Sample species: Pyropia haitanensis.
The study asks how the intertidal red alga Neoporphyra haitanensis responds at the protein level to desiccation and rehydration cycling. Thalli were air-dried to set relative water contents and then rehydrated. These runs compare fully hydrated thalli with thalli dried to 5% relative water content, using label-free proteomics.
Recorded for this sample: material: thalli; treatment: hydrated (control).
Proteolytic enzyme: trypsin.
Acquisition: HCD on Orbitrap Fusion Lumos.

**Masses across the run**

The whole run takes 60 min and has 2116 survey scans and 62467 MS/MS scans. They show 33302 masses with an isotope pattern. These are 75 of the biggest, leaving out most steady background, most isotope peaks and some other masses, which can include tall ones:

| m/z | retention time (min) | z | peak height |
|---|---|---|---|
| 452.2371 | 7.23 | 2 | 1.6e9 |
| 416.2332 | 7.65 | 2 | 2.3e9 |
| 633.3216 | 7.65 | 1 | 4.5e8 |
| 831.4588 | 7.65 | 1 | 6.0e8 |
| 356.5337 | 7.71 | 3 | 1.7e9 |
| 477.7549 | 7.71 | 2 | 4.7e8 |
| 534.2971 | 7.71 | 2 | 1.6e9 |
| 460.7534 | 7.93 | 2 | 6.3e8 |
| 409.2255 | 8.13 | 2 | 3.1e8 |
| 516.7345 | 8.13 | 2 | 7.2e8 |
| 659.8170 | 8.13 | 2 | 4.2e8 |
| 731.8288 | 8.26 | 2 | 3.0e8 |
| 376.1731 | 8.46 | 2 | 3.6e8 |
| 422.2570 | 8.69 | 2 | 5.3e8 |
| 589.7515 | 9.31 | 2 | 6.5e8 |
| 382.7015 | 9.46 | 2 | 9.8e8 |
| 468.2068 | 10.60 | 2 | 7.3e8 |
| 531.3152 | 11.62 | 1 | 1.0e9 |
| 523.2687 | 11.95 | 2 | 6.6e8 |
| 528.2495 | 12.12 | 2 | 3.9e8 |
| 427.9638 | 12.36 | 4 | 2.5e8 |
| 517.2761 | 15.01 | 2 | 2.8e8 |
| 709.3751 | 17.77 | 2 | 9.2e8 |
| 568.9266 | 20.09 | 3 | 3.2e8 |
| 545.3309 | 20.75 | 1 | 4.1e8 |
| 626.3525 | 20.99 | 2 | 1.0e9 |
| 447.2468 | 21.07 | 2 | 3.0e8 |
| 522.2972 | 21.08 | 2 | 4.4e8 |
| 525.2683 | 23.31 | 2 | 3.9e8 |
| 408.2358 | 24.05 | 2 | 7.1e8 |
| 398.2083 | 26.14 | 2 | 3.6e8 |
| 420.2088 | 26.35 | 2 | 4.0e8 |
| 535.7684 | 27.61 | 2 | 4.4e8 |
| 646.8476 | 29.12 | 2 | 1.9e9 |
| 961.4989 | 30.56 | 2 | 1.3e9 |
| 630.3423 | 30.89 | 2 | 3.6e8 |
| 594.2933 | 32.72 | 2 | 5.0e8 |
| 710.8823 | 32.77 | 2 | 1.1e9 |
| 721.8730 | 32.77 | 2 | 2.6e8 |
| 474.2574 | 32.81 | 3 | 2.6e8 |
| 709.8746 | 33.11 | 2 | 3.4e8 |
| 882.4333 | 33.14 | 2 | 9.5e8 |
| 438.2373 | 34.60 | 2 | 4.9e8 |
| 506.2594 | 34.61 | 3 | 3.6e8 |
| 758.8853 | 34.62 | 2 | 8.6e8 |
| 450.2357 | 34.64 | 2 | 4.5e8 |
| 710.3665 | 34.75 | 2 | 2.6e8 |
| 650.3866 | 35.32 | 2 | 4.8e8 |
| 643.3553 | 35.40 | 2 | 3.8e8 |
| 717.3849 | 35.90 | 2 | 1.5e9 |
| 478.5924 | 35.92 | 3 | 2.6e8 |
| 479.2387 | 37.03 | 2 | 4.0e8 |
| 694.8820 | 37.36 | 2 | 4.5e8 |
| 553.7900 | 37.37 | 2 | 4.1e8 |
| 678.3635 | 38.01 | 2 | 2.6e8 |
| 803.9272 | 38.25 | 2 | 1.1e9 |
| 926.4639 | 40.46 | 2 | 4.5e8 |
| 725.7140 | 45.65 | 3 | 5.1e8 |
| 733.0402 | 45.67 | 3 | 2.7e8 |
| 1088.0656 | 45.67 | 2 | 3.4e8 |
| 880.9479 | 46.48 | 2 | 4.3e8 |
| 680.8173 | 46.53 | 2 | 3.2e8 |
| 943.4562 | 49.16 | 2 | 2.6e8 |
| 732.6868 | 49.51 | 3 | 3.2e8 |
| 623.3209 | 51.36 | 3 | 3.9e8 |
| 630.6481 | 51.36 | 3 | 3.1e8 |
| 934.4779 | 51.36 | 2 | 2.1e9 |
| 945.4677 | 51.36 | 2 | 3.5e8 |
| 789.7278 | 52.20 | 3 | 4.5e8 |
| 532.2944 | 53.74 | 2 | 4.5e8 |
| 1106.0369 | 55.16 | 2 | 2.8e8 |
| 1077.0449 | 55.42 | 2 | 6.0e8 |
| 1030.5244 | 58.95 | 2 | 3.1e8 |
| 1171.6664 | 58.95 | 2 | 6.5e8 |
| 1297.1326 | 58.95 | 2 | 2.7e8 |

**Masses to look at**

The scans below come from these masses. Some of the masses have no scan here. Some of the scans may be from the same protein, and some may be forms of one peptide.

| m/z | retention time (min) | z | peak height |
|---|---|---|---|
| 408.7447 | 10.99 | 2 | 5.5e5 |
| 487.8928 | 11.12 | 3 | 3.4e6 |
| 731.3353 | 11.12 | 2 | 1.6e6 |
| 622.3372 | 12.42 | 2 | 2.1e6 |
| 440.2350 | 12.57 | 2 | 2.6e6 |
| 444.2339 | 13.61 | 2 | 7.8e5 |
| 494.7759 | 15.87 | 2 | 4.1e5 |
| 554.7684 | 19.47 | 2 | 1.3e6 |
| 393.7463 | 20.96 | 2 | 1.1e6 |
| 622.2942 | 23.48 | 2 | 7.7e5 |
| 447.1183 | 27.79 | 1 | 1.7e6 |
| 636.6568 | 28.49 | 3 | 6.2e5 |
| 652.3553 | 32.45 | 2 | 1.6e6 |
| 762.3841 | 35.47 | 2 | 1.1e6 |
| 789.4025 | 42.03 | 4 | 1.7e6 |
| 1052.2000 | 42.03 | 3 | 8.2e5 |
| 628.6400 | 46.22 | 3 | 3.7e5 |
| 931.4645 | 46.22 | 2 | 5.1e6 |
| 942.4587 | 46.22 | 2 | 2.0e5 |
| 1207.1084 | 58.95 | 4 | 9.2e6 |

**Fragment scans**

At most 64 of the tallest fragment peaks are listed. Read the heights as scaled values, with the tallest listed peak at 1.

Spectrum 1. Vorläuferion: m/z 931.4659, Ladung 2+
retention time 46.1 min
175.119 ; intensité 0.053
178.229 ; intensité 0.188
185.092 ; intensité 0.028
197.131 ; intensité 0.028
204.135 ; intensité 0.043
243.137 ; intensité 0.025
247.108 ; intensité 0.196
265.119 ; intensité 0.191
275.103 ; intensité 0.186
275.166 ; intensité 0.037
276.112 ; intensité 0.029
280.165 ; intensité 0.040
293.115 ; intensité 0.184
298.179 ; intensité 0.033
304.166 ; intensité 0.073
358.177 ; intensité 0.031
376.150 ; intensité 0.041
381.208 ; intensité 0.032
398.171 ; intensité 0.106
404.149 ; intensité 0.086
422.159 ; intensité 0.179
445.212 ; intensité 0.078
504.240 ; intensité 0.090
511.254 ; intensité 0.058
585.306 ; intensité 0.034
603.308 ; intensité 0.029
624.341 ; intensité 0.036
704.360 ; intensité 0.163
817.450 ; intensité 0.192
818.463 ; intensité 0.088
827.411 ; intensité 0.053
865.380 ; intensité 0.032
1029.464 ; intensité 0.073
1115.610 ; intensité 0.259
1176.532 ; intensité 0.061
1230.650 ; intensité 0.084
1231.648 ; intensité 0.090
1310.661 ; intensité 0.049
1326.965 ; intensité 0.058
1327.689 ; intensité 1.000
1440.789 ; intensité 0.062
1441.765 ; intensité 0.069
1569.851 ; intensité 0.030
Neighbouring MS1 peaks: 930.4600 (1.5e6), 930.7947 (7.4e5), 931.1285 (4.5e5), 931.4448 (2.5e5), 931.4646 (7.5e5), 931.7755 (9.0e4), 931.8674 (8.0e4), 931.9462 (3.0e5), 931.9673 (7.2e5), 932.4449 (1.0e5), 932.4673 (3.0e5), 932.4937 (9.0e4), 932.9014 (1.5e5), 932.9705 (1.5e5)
What each peak is: y1 +R at 175.12, y2 +E at 304.17, y4 +AE at 504.24, y5 +V at 603.31, y6 +T at 704.36, y7 +I at 817.45, y10 +GQI at 1115.61, y11 +D at 1230.65, y12 +P at 1327.69, y13 +L at 1440.79, b2 +EY at 293.12, b3 +E at 422.16, y5-H2O at 585.31, y12-NH3 at 1310.66, b2-H2O at 275.10, b3-H2O at 404.15, a2 at 265.12, internal EL at 243.14, internal PDGQ at 398.17, internal PDGQI at 511.25, internal PDGQII at 624.34, y11 M+1 at 1231.65
Best candidate: EYELPDGQIITVAEER (confidence 99%)

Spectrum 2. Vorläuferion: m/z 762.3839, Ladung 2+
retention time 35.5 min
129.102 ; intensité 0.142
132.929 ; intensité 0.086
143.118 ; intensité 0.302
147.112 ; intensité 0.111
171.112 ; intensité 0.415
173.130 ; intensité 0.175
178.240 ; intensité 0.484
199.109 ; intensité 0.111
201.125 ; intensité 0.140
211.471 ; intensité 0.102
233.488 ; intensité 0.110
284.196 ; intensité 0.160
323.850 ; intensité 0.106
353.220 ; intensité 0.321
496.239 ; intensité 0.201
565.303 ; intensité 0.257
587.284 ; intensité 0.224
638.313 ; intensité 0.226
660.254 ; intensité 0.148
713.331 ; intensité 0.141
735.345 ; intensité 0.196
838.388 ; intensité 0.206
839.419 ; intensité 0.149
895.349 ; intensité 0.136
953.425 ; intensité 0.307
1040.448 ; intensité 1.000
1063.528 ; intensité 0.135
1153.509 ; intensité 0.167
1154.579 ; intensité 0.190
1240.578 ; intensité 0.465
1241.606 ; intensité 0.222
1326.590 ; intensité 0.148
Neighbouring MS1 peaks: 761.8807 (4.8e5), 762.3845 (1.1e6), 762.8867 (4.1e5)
What each peak is: y1 +K at 147.11, y4 +DAY at 496.24, y6 +AA at 638.31, y8 +AE at 838.39, y9 +D at 953.43, y10 +S at 1040.45, b2 +AV at 171.11, b3 +L at 284.20, y1-H2O at 129.10, b4-H2O at 353.22, a2 at 143.12, internal LS at 201.13
Best candidate: AVLSISDAEAADAYK (confidence 99%)

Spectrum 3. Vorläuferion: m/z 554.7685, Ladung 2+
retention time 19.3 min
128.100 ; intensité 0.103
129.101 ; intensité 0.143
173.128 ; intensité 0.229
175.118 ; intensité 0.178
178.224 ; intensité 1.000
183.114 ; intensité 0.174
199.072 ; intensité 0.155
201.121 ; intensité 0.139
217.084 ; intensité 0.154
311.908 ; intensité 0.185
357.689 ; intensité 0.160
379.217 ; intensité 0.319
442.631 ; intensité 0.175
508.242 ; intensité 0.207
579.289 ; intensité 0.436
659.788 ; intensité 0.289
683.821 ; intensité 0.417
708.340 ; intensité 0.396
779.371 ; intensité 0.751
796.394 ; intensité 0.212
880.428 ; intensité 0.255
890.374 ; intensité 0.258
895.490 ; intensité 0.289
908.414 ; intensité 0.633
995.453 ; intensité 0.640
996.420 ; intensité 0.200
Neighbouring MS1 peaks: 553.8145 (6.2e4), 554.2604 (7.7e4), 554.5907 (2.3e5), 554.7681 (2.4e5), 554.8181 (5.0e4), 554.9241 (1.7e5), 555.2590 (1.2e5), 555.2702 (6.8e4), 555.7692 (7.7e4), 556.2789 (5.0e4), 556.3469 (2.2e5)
What each peak is: y1 +R at 175.12, y4 +EFG at 508.24, y5 +A at 579.29, y6 +E at 708.34, y7 +A at 779.37, y8 +E at 908.41, y9 +S at 995.45, b2 +LS at 201.12, b2-H2O at 183.11, a2 at 173.13, internal SE-H2O at 199.07, internal SE at 217.08
Best candidate: LSEAEAEFGR (confidence 99%)

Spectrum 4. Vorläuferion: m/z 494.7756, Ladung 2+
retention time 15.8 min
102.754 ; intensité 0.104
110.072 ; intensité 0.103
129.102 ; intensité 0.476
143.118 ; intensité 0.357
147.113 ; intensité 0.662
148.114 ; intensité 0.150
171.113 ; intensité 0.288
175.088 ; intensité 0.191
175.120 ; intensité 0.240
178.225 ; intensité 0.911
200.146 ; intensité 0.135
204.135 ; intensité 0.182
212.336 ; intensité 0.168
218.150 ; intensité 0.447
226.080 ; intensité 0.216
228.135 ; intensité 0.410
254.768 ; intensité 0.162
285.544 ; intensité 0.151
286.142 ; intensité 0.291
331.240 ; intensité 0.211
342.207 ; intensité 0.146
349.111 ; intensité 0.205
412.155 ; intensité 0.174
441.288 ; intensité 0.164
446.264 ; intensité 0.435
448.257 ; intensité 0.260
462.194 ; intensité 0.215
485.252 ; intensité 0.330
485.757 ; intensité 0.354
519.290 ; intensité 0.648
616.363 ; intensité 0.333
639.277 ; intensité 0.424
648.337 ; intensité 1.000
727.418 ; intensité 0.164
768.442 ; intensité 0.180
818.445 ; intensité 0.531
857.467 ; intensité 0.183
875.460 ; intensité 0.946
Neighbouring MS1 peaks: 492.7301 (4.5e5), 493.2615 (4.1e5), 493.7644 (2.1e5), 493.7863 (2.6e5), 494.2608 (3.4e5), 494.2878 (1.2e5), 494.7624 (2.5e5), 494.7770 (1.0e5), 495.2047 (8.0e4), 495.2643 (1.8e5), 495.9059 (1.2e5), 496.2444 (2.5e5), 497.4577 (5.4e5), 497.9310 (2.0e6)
What each peak is: y1 +R at 175.12, y4 +TAT at 448.26, y5 +A at 519.29, y6 +E at 648.34, y8 +GL at 818.45, y9 +G at 875.46, b2 +LG at 171.11, b3 +G at 228.14, a2 at 143.12
Best candidate: LGGLEATATR (confidence 98%)

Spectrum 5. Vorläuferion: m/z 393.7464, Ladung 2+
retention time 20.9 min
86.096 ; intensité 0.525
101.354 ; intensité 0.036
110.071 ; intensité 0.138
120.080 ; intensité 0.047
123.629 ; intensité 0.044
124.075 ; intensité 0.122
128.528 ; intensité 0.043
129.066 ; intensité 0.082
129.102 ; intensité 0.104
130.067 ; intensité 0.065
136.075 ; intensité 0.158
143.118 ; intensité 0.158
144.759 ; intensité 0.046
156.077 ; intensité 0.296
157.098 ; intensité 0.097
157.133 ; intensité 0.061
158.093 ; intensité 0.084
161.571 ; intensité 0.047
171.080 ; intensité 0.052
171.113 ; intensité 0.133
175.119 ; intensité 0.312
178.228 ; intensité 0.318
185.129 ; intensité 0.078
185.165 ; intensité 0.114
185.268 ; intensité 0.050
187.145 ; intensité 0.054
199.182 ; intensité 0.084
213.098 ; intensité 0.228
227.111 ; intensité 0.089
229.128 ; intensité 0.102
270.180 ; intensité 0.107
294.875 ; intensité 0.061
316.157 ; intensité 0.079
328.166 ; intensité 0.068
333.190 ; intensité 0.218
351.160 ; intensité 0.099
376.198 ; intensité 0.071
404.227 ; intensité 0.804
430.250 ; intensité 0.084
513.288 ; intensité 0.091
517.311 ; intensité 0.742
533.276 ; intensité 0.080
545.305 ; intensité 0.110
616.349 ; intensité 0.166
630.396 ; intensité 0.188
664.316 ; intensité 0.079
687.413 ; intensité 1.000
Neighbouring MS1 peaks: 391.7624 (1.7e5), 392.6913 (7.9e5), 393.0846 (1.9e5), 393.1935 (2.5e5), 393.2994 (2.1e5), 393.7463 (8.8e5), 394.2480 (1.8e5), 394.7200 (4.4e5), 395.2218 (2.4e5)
What each peak is: y1 +R at 175.12, y3 +SA at 333.19, y4 +A at 404.23, y5 +L at 517.31, y6 +L at 630.40, y7 +G at 687.41, b2 +VG at 157.10, b3 +L at 270.18, y1-NH3 at 158.09, y2-NH3 at 229.13, y3-NH3 at 316.16, a2 at 129.10, internal GL-CO at 143.12, internal LA-CO at 157.13, internal GL at 171.11, internal LA at 185.13, imm. L/I at 86.10
Best candidate: VGLLASAR (confidence 98%)

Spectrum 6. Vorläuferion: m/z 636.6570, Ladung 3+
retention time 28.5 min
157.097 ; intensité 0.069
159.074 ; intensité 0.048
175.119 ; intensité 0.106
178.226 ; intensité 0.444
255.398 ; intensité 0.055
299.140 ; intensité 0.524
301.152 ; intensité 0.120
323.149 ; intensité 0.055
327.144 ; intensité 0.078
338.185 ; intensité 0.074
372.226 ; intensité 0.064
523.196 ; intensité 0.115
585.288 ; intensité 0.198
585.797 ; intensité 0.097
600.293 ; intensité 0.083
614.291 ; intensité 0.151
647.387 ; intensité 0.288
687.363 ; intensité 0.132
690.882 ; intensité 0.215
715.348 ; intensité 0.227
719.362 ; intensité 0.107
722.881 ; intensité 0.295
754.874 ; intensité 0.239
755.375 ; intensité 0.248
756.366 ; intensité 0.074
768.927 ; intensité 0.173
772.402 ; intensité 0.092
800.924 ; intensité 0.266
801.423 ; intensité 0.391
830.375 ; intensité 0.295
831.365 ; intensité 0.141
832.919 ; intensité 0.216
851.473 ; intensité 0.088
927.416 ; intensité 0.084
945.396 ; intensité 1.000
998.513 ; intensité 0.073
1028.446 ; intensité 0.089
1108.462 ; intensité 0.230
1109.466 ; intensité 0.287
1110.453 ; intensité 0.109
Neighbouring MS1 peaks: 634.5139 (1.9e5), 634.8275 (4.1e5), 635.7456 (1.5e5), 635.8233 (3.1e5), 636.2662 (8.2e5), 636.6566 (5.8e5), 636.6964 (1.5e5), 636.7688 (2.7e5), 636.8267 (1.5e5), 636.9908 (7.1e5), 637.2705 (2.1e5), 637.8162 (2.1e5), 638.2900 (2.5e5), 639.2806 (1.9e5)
What each peak is: no ion series assigned
Best candidate: unassigned

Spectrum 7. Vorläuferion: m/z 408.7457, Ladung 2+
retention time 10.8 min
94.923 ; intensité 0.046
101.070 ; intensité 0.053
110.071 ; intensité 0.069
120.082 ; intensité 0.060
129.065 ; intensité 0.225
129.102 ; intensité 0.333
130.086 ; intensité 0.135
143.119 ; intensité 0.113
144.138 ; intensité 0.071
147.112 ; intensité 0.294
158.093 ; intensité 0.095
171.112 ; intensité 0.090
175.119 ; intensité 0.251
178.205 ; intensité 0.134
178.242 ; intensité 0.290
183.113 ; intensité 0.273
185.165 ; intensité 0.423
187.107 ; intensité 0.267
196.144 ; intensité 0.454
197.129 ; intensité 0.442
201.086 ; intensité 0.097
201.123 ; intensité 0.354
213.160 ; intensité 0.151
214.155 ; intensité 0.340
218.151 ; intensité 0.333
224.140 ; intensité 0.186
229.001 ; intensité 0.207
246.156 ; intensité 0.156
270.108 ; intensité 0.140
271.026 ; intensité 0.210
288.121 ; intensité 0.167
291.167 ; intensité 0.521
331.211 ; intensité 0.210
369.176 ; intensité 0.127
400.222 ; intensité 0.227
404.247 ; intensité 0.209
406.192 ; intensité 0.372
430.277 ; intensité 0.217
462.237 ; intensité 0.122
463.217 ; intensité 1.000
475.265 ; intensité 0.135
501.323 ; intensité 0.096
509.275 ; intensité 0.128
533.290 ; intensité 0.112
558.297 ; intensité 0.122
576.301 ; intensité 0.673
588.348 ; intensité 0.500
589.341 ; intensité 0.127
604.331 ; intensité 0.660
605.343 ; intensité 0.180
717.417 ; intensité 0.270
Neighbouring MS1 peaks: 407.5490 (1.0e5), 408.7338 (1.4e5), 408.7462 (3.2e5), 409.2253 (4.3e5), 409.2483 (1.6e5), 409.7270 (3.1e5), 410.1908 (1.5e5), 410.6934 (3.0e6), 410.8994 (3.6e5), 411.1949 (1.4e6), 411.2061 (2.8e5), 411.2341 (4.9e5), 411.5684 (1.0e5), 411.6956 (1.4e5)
What each peak is: y1 +K at 147.11, y2 +A at 218.15, y4 +SV at 404.25, y5 +E at 533.29, y6 +A at 604.33, y7 +L at 717.42, b2 +VL at 213.16, y1-H2O at 129.10, y1-NH3 at 130.09, y2-NH3 at 201.12, a2 at 185.17, internal AES-H2O at 270.11, internal AES at 288.12
Best candidate: VLAESVAK (confidence 95%)

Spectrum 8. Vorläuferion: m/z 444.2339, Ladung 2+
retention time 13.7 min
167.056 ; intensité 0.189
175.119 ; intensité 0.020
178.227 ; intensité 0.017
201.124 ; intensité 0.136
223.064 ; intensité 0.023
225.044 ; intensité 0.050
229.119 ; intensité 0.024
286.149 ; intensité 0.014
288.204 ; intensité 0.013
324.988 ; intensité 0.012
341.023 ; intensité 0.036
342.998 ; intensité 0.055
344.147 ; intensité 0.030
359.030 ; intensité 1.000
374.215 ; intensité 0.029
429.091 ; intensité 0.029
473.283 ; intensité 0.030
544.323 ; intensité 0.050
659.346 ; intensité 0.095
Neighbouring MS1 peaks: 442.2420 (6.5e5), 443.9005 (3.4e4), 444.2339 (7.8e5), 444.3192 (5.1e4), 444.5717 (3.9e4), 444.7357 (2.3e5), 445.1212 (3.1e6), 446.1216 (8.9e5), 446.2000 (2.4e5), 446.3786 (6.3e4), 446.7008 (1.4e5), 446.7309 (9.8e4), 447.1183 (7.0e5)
What each peak is: y1 +R at 175.12, y3 +AQ at 374.22, y4 +V at 473.28, y5 +A at 544.32, y6 +D at 659.35, b2 +DL at 229.12, b3 +D at 344.15, y2-NH3 at 286.15, a2 at 201.12
Best candidate: DLDAVAQR (confidence 99%)

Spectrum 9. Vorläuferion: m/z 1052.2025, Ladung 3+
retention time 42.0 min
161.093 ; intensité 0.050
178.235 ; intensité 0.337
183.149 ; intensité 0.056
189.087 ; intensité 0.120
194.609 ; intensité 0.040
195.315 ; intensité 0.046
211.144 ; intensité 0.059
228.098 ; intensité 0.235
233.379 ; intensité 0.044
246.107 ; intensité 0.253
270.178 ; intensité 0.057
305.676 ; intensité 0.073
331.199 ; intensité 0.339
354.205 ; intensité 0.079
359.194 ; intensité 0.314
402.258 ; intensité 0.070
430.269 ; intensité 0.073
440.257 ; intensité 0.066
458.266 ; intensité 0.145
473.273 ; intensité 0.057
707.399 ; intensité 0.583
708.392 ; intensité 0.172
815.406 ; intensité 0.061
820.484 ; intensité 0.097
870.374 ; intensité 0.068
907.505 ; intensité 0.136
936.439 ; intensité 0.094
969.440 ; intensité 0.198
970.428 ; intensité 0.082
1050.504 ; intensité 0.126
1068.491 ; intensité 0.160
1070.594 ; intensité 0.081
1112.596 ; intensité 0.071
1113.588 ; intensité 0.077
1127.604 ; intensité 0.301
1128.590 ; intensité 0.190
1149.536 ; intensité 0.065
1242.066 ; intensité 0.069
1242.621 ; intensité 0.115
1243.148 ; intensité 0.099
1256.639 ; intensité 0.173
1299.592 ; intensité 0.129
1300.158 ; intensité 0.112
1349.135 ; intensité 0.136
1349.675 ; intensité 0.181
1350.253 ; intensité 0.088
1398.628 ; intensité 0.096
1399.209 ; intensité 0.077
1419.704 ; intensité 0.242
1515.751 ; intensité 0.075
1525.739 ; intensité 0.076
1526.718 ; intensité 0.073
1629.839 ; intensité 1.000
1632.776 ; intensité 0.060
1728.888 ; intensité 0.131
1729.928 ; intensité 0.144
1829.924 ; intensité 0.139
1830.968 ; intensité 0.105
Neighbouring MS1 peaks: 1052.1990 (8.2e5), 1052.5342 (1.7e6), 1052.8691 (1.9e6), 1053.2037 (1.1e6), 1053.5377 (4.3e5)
What each peak is: y5 2+ at 305.68, y6 +P at 707.40, y6 2+ at 354.21, y7 +L at 820.48, y8 +S at 907.51, y9 +Y at 1070.59, y10 +G at 1127.60, y11 +E at 1256.64, y12 +Y at 1419.70, y14 +PI at 1629.84, y15 +V at 1728.89, y16 +T at 1829.92, y20 2+ at 1112.60, b2 +TS at 189.09, b3 +G at 246.11, b4 +I at 359.19, b5 +V at 458.27, b16 at 1525.74, y13-NH3 at 1515.75, b3-H2O at 228.10, b5-H2O at 440.26, a2 at 161.09, a4 at 331.20, a5 at 430.27, internal PI-CO at 183.15, internal PI at 211.14, internal VPIY at 473.27
Best candidate: TSGIVVDSGDGVTHTVPIYEGYSLPHAVQR (confidence 99%)

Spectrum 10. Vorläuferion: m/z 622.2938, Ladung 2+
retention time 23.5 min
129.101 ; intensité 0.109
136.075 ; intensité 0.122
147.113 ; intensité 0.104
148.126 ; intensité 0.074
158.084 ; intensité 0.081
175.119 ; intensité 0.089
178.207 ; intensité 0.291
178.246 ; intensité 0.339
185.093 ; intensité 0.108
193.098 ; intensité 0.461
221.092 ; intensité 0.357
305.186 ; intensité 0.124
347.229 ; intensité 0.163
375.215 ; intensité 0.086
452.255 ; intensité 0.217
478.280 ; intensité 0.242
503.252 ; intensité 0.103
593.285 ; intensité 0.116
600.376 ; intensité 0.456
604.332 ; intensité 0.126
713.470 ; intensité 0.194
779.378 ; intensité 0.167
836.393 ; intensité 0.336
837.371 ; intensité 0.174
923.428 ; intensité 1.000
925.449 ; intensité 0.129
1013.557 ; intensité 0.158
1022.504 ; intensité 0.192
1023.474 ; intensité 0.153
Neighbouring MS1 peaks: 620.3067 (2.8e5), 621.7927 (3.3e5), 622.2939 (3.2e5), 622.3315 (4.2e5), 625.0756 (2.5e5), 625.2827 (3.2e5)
What each peak is: y1 +R at 175.12, y4 +GFV at 478.28, y7 +GED at 779.38, y8 +G at 836.39, y9 +S at 923.43, y10 +V at 1022.50, y11 2+ +Y at 593.29, b2 +GY at 221.09, a2 at 193.10, imm. Y at 136.08
Best candidate: GYVSGGEDGFVR as its M+1 isotope (confidence 99%)

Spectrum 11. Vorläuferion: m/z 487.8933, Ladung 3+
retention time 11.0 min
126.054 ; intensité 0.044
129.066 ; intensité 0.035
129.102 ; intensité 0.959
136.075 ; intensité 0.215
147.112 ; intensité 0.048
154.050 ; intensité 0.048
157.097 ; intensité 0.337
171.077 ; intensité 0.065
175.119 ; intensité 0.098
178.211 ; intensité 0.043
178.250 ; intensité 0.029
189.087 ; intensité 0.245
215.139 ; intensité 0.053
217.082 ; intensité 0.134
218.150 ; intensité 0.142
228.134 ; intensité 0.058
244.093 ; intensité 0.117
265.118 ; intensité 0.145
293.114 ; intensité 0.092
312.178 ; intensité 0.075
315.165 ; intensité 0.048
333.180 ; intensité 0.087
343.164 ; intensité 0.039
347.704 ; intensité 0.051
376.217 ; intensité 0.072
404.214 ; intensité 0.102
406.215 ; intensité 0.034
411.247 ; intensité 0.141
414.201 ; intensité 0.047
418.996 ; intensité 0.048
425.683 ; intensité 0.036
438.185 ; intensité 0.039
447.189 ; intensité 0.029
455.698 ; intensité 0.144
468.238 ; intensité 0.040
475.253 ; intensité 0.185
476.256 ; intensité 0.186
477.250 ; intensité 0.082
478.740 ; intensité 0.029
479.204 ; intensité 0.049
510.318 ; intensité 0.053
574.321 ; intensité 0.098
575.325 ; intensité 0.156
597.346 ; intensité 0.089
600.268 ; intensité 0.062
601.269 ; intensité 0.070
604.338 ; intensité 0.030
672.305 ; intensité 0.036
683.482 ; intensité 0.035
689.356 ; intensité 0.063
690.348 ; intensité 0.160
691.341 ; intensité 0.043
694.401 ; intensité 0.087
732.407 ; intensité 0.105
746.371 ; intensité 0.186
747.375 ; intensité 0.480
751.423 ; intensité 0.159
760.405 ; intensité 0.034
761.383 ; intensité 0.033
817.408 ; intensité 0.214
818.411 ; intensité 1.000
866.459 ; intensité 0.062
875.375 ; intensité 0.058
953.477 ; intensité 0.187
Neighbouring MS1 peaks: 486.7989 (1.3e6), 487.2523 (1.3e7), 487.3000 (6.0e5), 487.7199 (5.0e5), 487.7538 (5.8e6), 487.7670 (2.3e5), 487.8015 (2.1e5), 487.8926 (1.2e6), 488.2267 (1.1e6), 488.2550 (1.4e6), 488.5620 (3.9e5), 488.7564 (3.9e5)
What each peak is: y1 +R at 175.12, y2 +H at 312.18, y3 +V at 411.25, y4 +V at 510.32, y5 +S at 597.35, y6 +P at 694.40, y6 2+ at 347.70, y7 +G at 751.42, y7 2+ at 376.22, y8 +D at 866.46, y9 +S at 953.48, y9 2+ at 477.25, b2 +SE at 217.08, y9-H2O 2+ at 468.24, a2 at 189.09, imm. Y at 136.08
Best candidate: SEYESDGPSVVHR (confidence 99%)

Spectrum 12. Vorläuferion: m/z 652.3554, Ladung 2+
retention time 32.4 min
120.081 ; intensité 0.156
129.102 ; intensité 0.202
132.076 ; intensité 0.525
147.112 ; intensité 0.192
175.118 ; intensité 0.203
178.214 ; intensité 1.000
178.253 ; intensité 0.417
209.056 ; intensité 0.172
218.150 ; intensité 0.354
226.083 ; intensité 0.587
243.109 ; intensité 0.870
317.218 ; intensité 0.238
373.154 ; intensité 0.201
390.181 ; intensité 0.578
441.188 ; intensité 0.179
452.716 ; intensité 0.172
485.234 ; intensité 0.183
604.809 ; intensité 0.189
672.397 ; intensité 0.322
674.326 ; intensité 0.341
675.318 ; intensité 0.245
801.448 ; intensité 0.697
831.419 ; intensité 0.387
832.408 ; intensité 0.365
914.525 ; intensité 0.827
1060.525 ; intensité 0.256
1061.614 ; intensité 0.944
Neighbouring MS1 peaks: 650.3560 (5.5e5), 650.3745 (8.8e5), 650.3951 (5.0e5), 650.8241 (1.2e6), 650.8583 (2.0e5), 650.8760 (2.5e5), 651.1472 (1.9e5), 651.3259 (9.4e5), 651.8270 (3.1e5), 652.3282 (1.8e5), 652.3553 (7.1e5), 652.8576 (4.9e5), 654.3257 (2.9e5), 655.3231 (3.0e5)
What each peak is: y1 +K at 147.11, y2 +A at 218.15, y3 +V at 317.22, y6 +NQL at 672.40, y7 +E at 801.45, y8 +L at 914.53, y9 +F at 1061.61, b2 +NQ at 243.11, b3 +F at 390.18, y1-H2O at 129.10, b2-NH3 at 226.08, b3-NH3 at 373.15, internal LENQ at 485.23, imm. F at 120.08
Best candidate: NQFLENQLVAK (confidence 99%)

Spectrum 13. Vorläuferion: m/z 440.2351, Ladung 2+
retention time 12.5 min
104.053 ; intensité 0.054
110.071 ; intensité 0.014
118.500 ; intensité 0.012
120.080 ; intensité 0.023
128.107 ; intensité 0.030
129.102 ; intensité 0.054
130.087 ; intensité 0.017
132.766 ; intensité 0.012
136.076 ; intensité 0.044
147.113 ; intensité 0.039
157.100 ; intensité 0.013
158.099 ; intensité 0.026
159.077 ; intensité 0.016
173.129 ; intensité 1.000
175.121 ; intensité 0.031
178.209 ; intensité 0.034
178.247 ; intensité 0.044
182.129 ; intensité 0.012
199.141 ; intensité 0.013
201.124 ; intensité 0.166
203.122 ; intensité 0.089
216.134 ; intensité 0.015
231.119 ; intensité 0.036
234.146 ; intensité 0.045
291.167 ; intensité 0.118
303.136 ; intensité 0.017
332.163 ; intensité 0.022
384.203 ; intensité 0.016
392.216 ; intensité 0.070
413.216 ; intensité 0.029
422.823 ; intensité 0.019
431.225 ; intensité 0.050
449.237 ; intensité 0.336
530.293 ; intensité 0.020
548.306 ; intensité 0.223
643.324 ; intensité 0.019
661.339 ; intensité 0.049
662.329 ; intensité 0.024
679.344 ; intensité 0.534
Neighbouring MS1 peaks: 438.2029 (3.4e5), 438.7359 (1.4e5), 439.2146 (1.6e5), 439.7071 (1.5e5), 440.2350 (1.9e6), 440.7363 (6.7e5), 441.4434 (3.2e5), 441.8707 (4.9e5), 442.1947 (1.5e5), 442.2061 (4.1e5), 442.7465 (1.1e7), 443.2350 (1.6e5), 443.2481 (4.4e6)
What each peak is: y1 +K at 147.11, y2 +S at 234.15, y3 +G at 291.17, y4 +T at 392.22, y5 +G at 449.24, y6 +V at 548.31, y7 +M at 679.34, b2 +SI at 201.12, b3 +M at 332.16, b4 +V at 431.23, y1-H2O at 129.10, y1-NH3 at 130.09, y2-H2O at 216.13, y6-H2O at 530.29, y7-H2O at 661.34, b4-H2O at 413.22, a2 at 173.13, internal GT at 159.08, internal MV-CO at 203.12, internal MV at 231.12, imm. M at 104.05
Best candidate: SIMVGTGSK (confidence 99%)

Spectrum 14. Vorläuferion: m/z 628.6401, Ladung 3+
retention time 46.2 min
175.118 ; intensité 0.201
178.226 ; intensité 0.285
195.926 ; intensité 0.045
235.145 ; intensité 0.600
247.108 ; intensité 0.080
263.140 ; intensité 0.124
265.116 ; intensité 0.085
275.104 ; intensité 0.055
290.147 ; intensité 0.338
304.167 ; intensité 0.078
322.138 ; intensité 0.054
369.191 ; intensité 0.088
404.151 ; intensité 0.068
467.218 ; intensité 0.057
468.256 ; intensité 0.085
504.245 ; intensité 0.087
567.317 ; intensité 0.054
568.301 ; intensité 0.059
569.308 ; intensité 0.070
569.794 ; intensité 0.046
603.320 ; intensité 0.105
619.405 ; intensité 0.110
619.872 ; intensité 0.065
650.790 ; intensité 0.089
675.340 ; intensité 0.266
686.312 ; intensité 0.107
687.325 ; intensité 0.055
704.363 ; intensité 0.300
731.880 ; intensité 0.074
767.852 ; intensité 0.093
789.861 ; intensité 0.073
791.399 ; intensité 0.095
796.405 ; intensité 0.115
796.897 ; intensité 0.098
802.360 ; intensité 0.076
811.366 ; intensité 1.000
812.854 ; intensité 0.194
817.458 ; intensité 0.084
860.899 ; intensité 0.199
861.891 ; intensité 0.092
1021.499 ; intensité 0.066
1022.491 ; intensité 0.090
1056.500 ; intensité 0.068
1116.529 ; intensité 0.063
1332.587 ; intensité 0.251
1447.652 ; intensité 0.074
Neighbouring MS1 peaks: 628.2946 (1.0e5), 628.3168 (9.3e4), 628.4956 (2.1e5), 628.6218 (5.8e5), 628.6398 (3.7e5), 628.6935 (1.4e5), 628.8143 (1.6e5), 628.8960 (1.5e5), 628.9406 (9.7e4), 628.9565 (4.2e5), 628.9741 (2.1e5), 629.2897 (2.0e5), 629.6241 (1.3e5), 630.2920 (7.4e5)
Compared with scan 1, this peptide measures about 21.98 Da heavier. Recurring here: that scan's y1, y2, y4, y5, y6 and y7.
What each peak is: y1 +R at 175.12, y2 +E at 304.17, y4 +AE at 504.25, y5 +V at 603.32, y6 +T at 704.36, y7 +I at 817.46, y12 2+ at 675.34, y13 2+ +L at 731.88, y14 2+ +E at 796.41, y6-NH3 at 687.33, b2-H2O at 275.10, b3-H2O at 404.15, a2 at 265.12
Best candidate: EYELPDGQIITVAEER + a sodium ion in place of a proton (+21.982 Da) (site open) (confidence 90%)

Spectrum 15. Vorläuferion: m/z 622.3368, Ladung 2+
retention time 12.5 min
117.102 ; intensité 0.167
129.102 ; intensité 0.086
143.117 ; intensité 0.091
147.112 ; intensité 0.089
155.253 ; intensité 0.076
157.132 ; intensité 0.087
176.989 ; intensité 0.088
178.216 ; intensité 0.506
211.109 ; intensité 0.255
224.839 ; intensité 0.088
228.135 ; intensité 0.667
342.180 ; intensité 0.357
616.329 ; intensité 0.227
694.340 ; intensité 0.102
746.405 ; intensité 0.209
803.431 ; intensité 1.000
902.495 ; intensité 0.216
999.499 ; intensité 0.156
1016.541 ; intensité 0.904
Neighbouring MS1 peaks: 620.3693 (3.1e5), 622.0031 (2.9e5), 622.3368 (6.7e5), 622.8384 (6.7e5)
What each peak is: y1 +K at 147.11, y7 at 746.41, y8 +G at 803.43, y9 +V at 902.50, y10 +N at 1016.54, b2 +VQ at 228.14, b3 +N at 342.18, y1-H2O at 129.10, y10-NH3 at 999.50, b2-NH3 at 211.11
Best candidate: VQNVGGTVDQVK (confidence 90%)

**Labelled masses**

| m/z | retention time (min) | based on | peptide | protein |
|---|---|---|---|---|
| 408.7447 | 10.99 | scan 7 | VLAESVAK | Uncharacterized protein (A0ACC3BTA4) |
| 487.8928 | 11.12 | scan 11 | SEYESDGPSVVHR | Uncharacterized protein (A0ACC3BRQ9) |
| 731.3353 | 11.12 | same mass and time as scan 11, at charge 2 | SEYESDGPSVVHR | Uncharacterized protein (A0ACC3BRQ9) |
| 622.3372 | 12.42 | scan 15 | VQNVGGTVDQVK | Uncharacterized protein (A0ACC3BTA4) |
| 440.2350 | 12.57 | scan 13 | SIMVGTGSK | Uncharacterized protein (A0ACC3BRQ9) |
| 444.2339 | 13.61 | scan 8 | DLDAVAQR | Uncharacterized protein (A0ACC3C8N0) |
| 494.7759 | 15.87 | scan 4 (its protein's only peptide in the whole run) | LGGLEATATR | Uncharacterized protein (A0ACC3BQV4) (rests on one peptide) |
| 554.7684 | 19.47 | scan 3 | LSEAEAEFGR | Uncharacterized protein (A0ACC3C8N0) |
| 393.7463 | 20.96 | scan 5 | VGLLASAR | Uncharacterized protein (A0ACC3C8N0) |
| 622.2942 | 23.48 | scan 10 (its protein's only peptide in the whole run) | GYVSGGEDGFVR as its M+1 isotope | Uncharacterized protein (A0ACC3BQV4) (rests on one peptide) |
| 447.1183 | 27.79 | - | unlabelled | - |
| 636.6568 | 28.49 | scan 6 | unlabelled | - |
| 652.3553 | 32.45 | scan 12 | NQFLENQLVAK | Uncharacterized protein (A0ACC3BUX2) |
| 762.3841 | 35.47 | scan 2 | AVLSISDAEAADAYK | Uncharacterized protein (A0ACC3BTA4) |
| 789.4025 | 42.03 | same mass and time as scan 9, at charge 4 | TSGIVVDSGDGVTHTVPIYEGYSLPHAVQR | Uncharacterized protein (A0ACC3BRQ9) |
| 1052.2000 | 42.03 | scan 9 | TSGIVVDSGDGVTHTVPIYEGYSLPHAVQR | Uncharacterized protein (A0ACC3BRQ9) |
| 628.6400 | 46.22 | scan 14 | EYELPDGQIITVAEER, carrying a sodium ion in place of a proton (+21.982 Da) at an undetermined site | Uncharacterized protein (A0ACC3BRQ9) |
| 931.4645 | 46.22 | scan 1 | EYELPDGQIITVAEER | Uncharacterized protein (A0ACC3BRQ9) |
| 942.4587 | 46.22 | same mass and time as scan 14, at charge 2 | EYELPDGQIITVAEER with a sodium ion in place of a proton (+21.982 Da); the site is not settled | Uncharacterized protein (A0ACC3BRQ9) |
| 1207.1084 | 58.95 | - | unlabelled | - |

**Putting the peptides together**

- Scans 1, 9, 11, 13 and 14: 4 peptides of Uncharacterized protein (I4F81_003258, A0ACC3BRQ9, Pyropia yezoensis). These scans cover residues 269-277, 375-404, 466-481 and 587-599 of its 602 residues.
- Scans 2, 7 and 15: 3 peptides of Uncharacterized protein (I4F81_003420, A0ACC3BTA4, Pyropia yezoensis). These scans cover residues 418-429, 512-526 and 891-898 of its 1063 residues.
- Scans 3, 5 and 8: 3 peptides of Uncharacterized protein (I4F81_008824, A0ACC3C8N0, Pyropia yezoensis). These scans cover residues 41-48, 53-60 and 101-110 of its 225 residues.
- Scans 4 and 10: 2 peptides of Uncharacterized protein (I4F81_002370, A0ACC3BQV4, Pyropia yezoensis). These scans cover residues 120-129 and 277-288 of its 302 residues.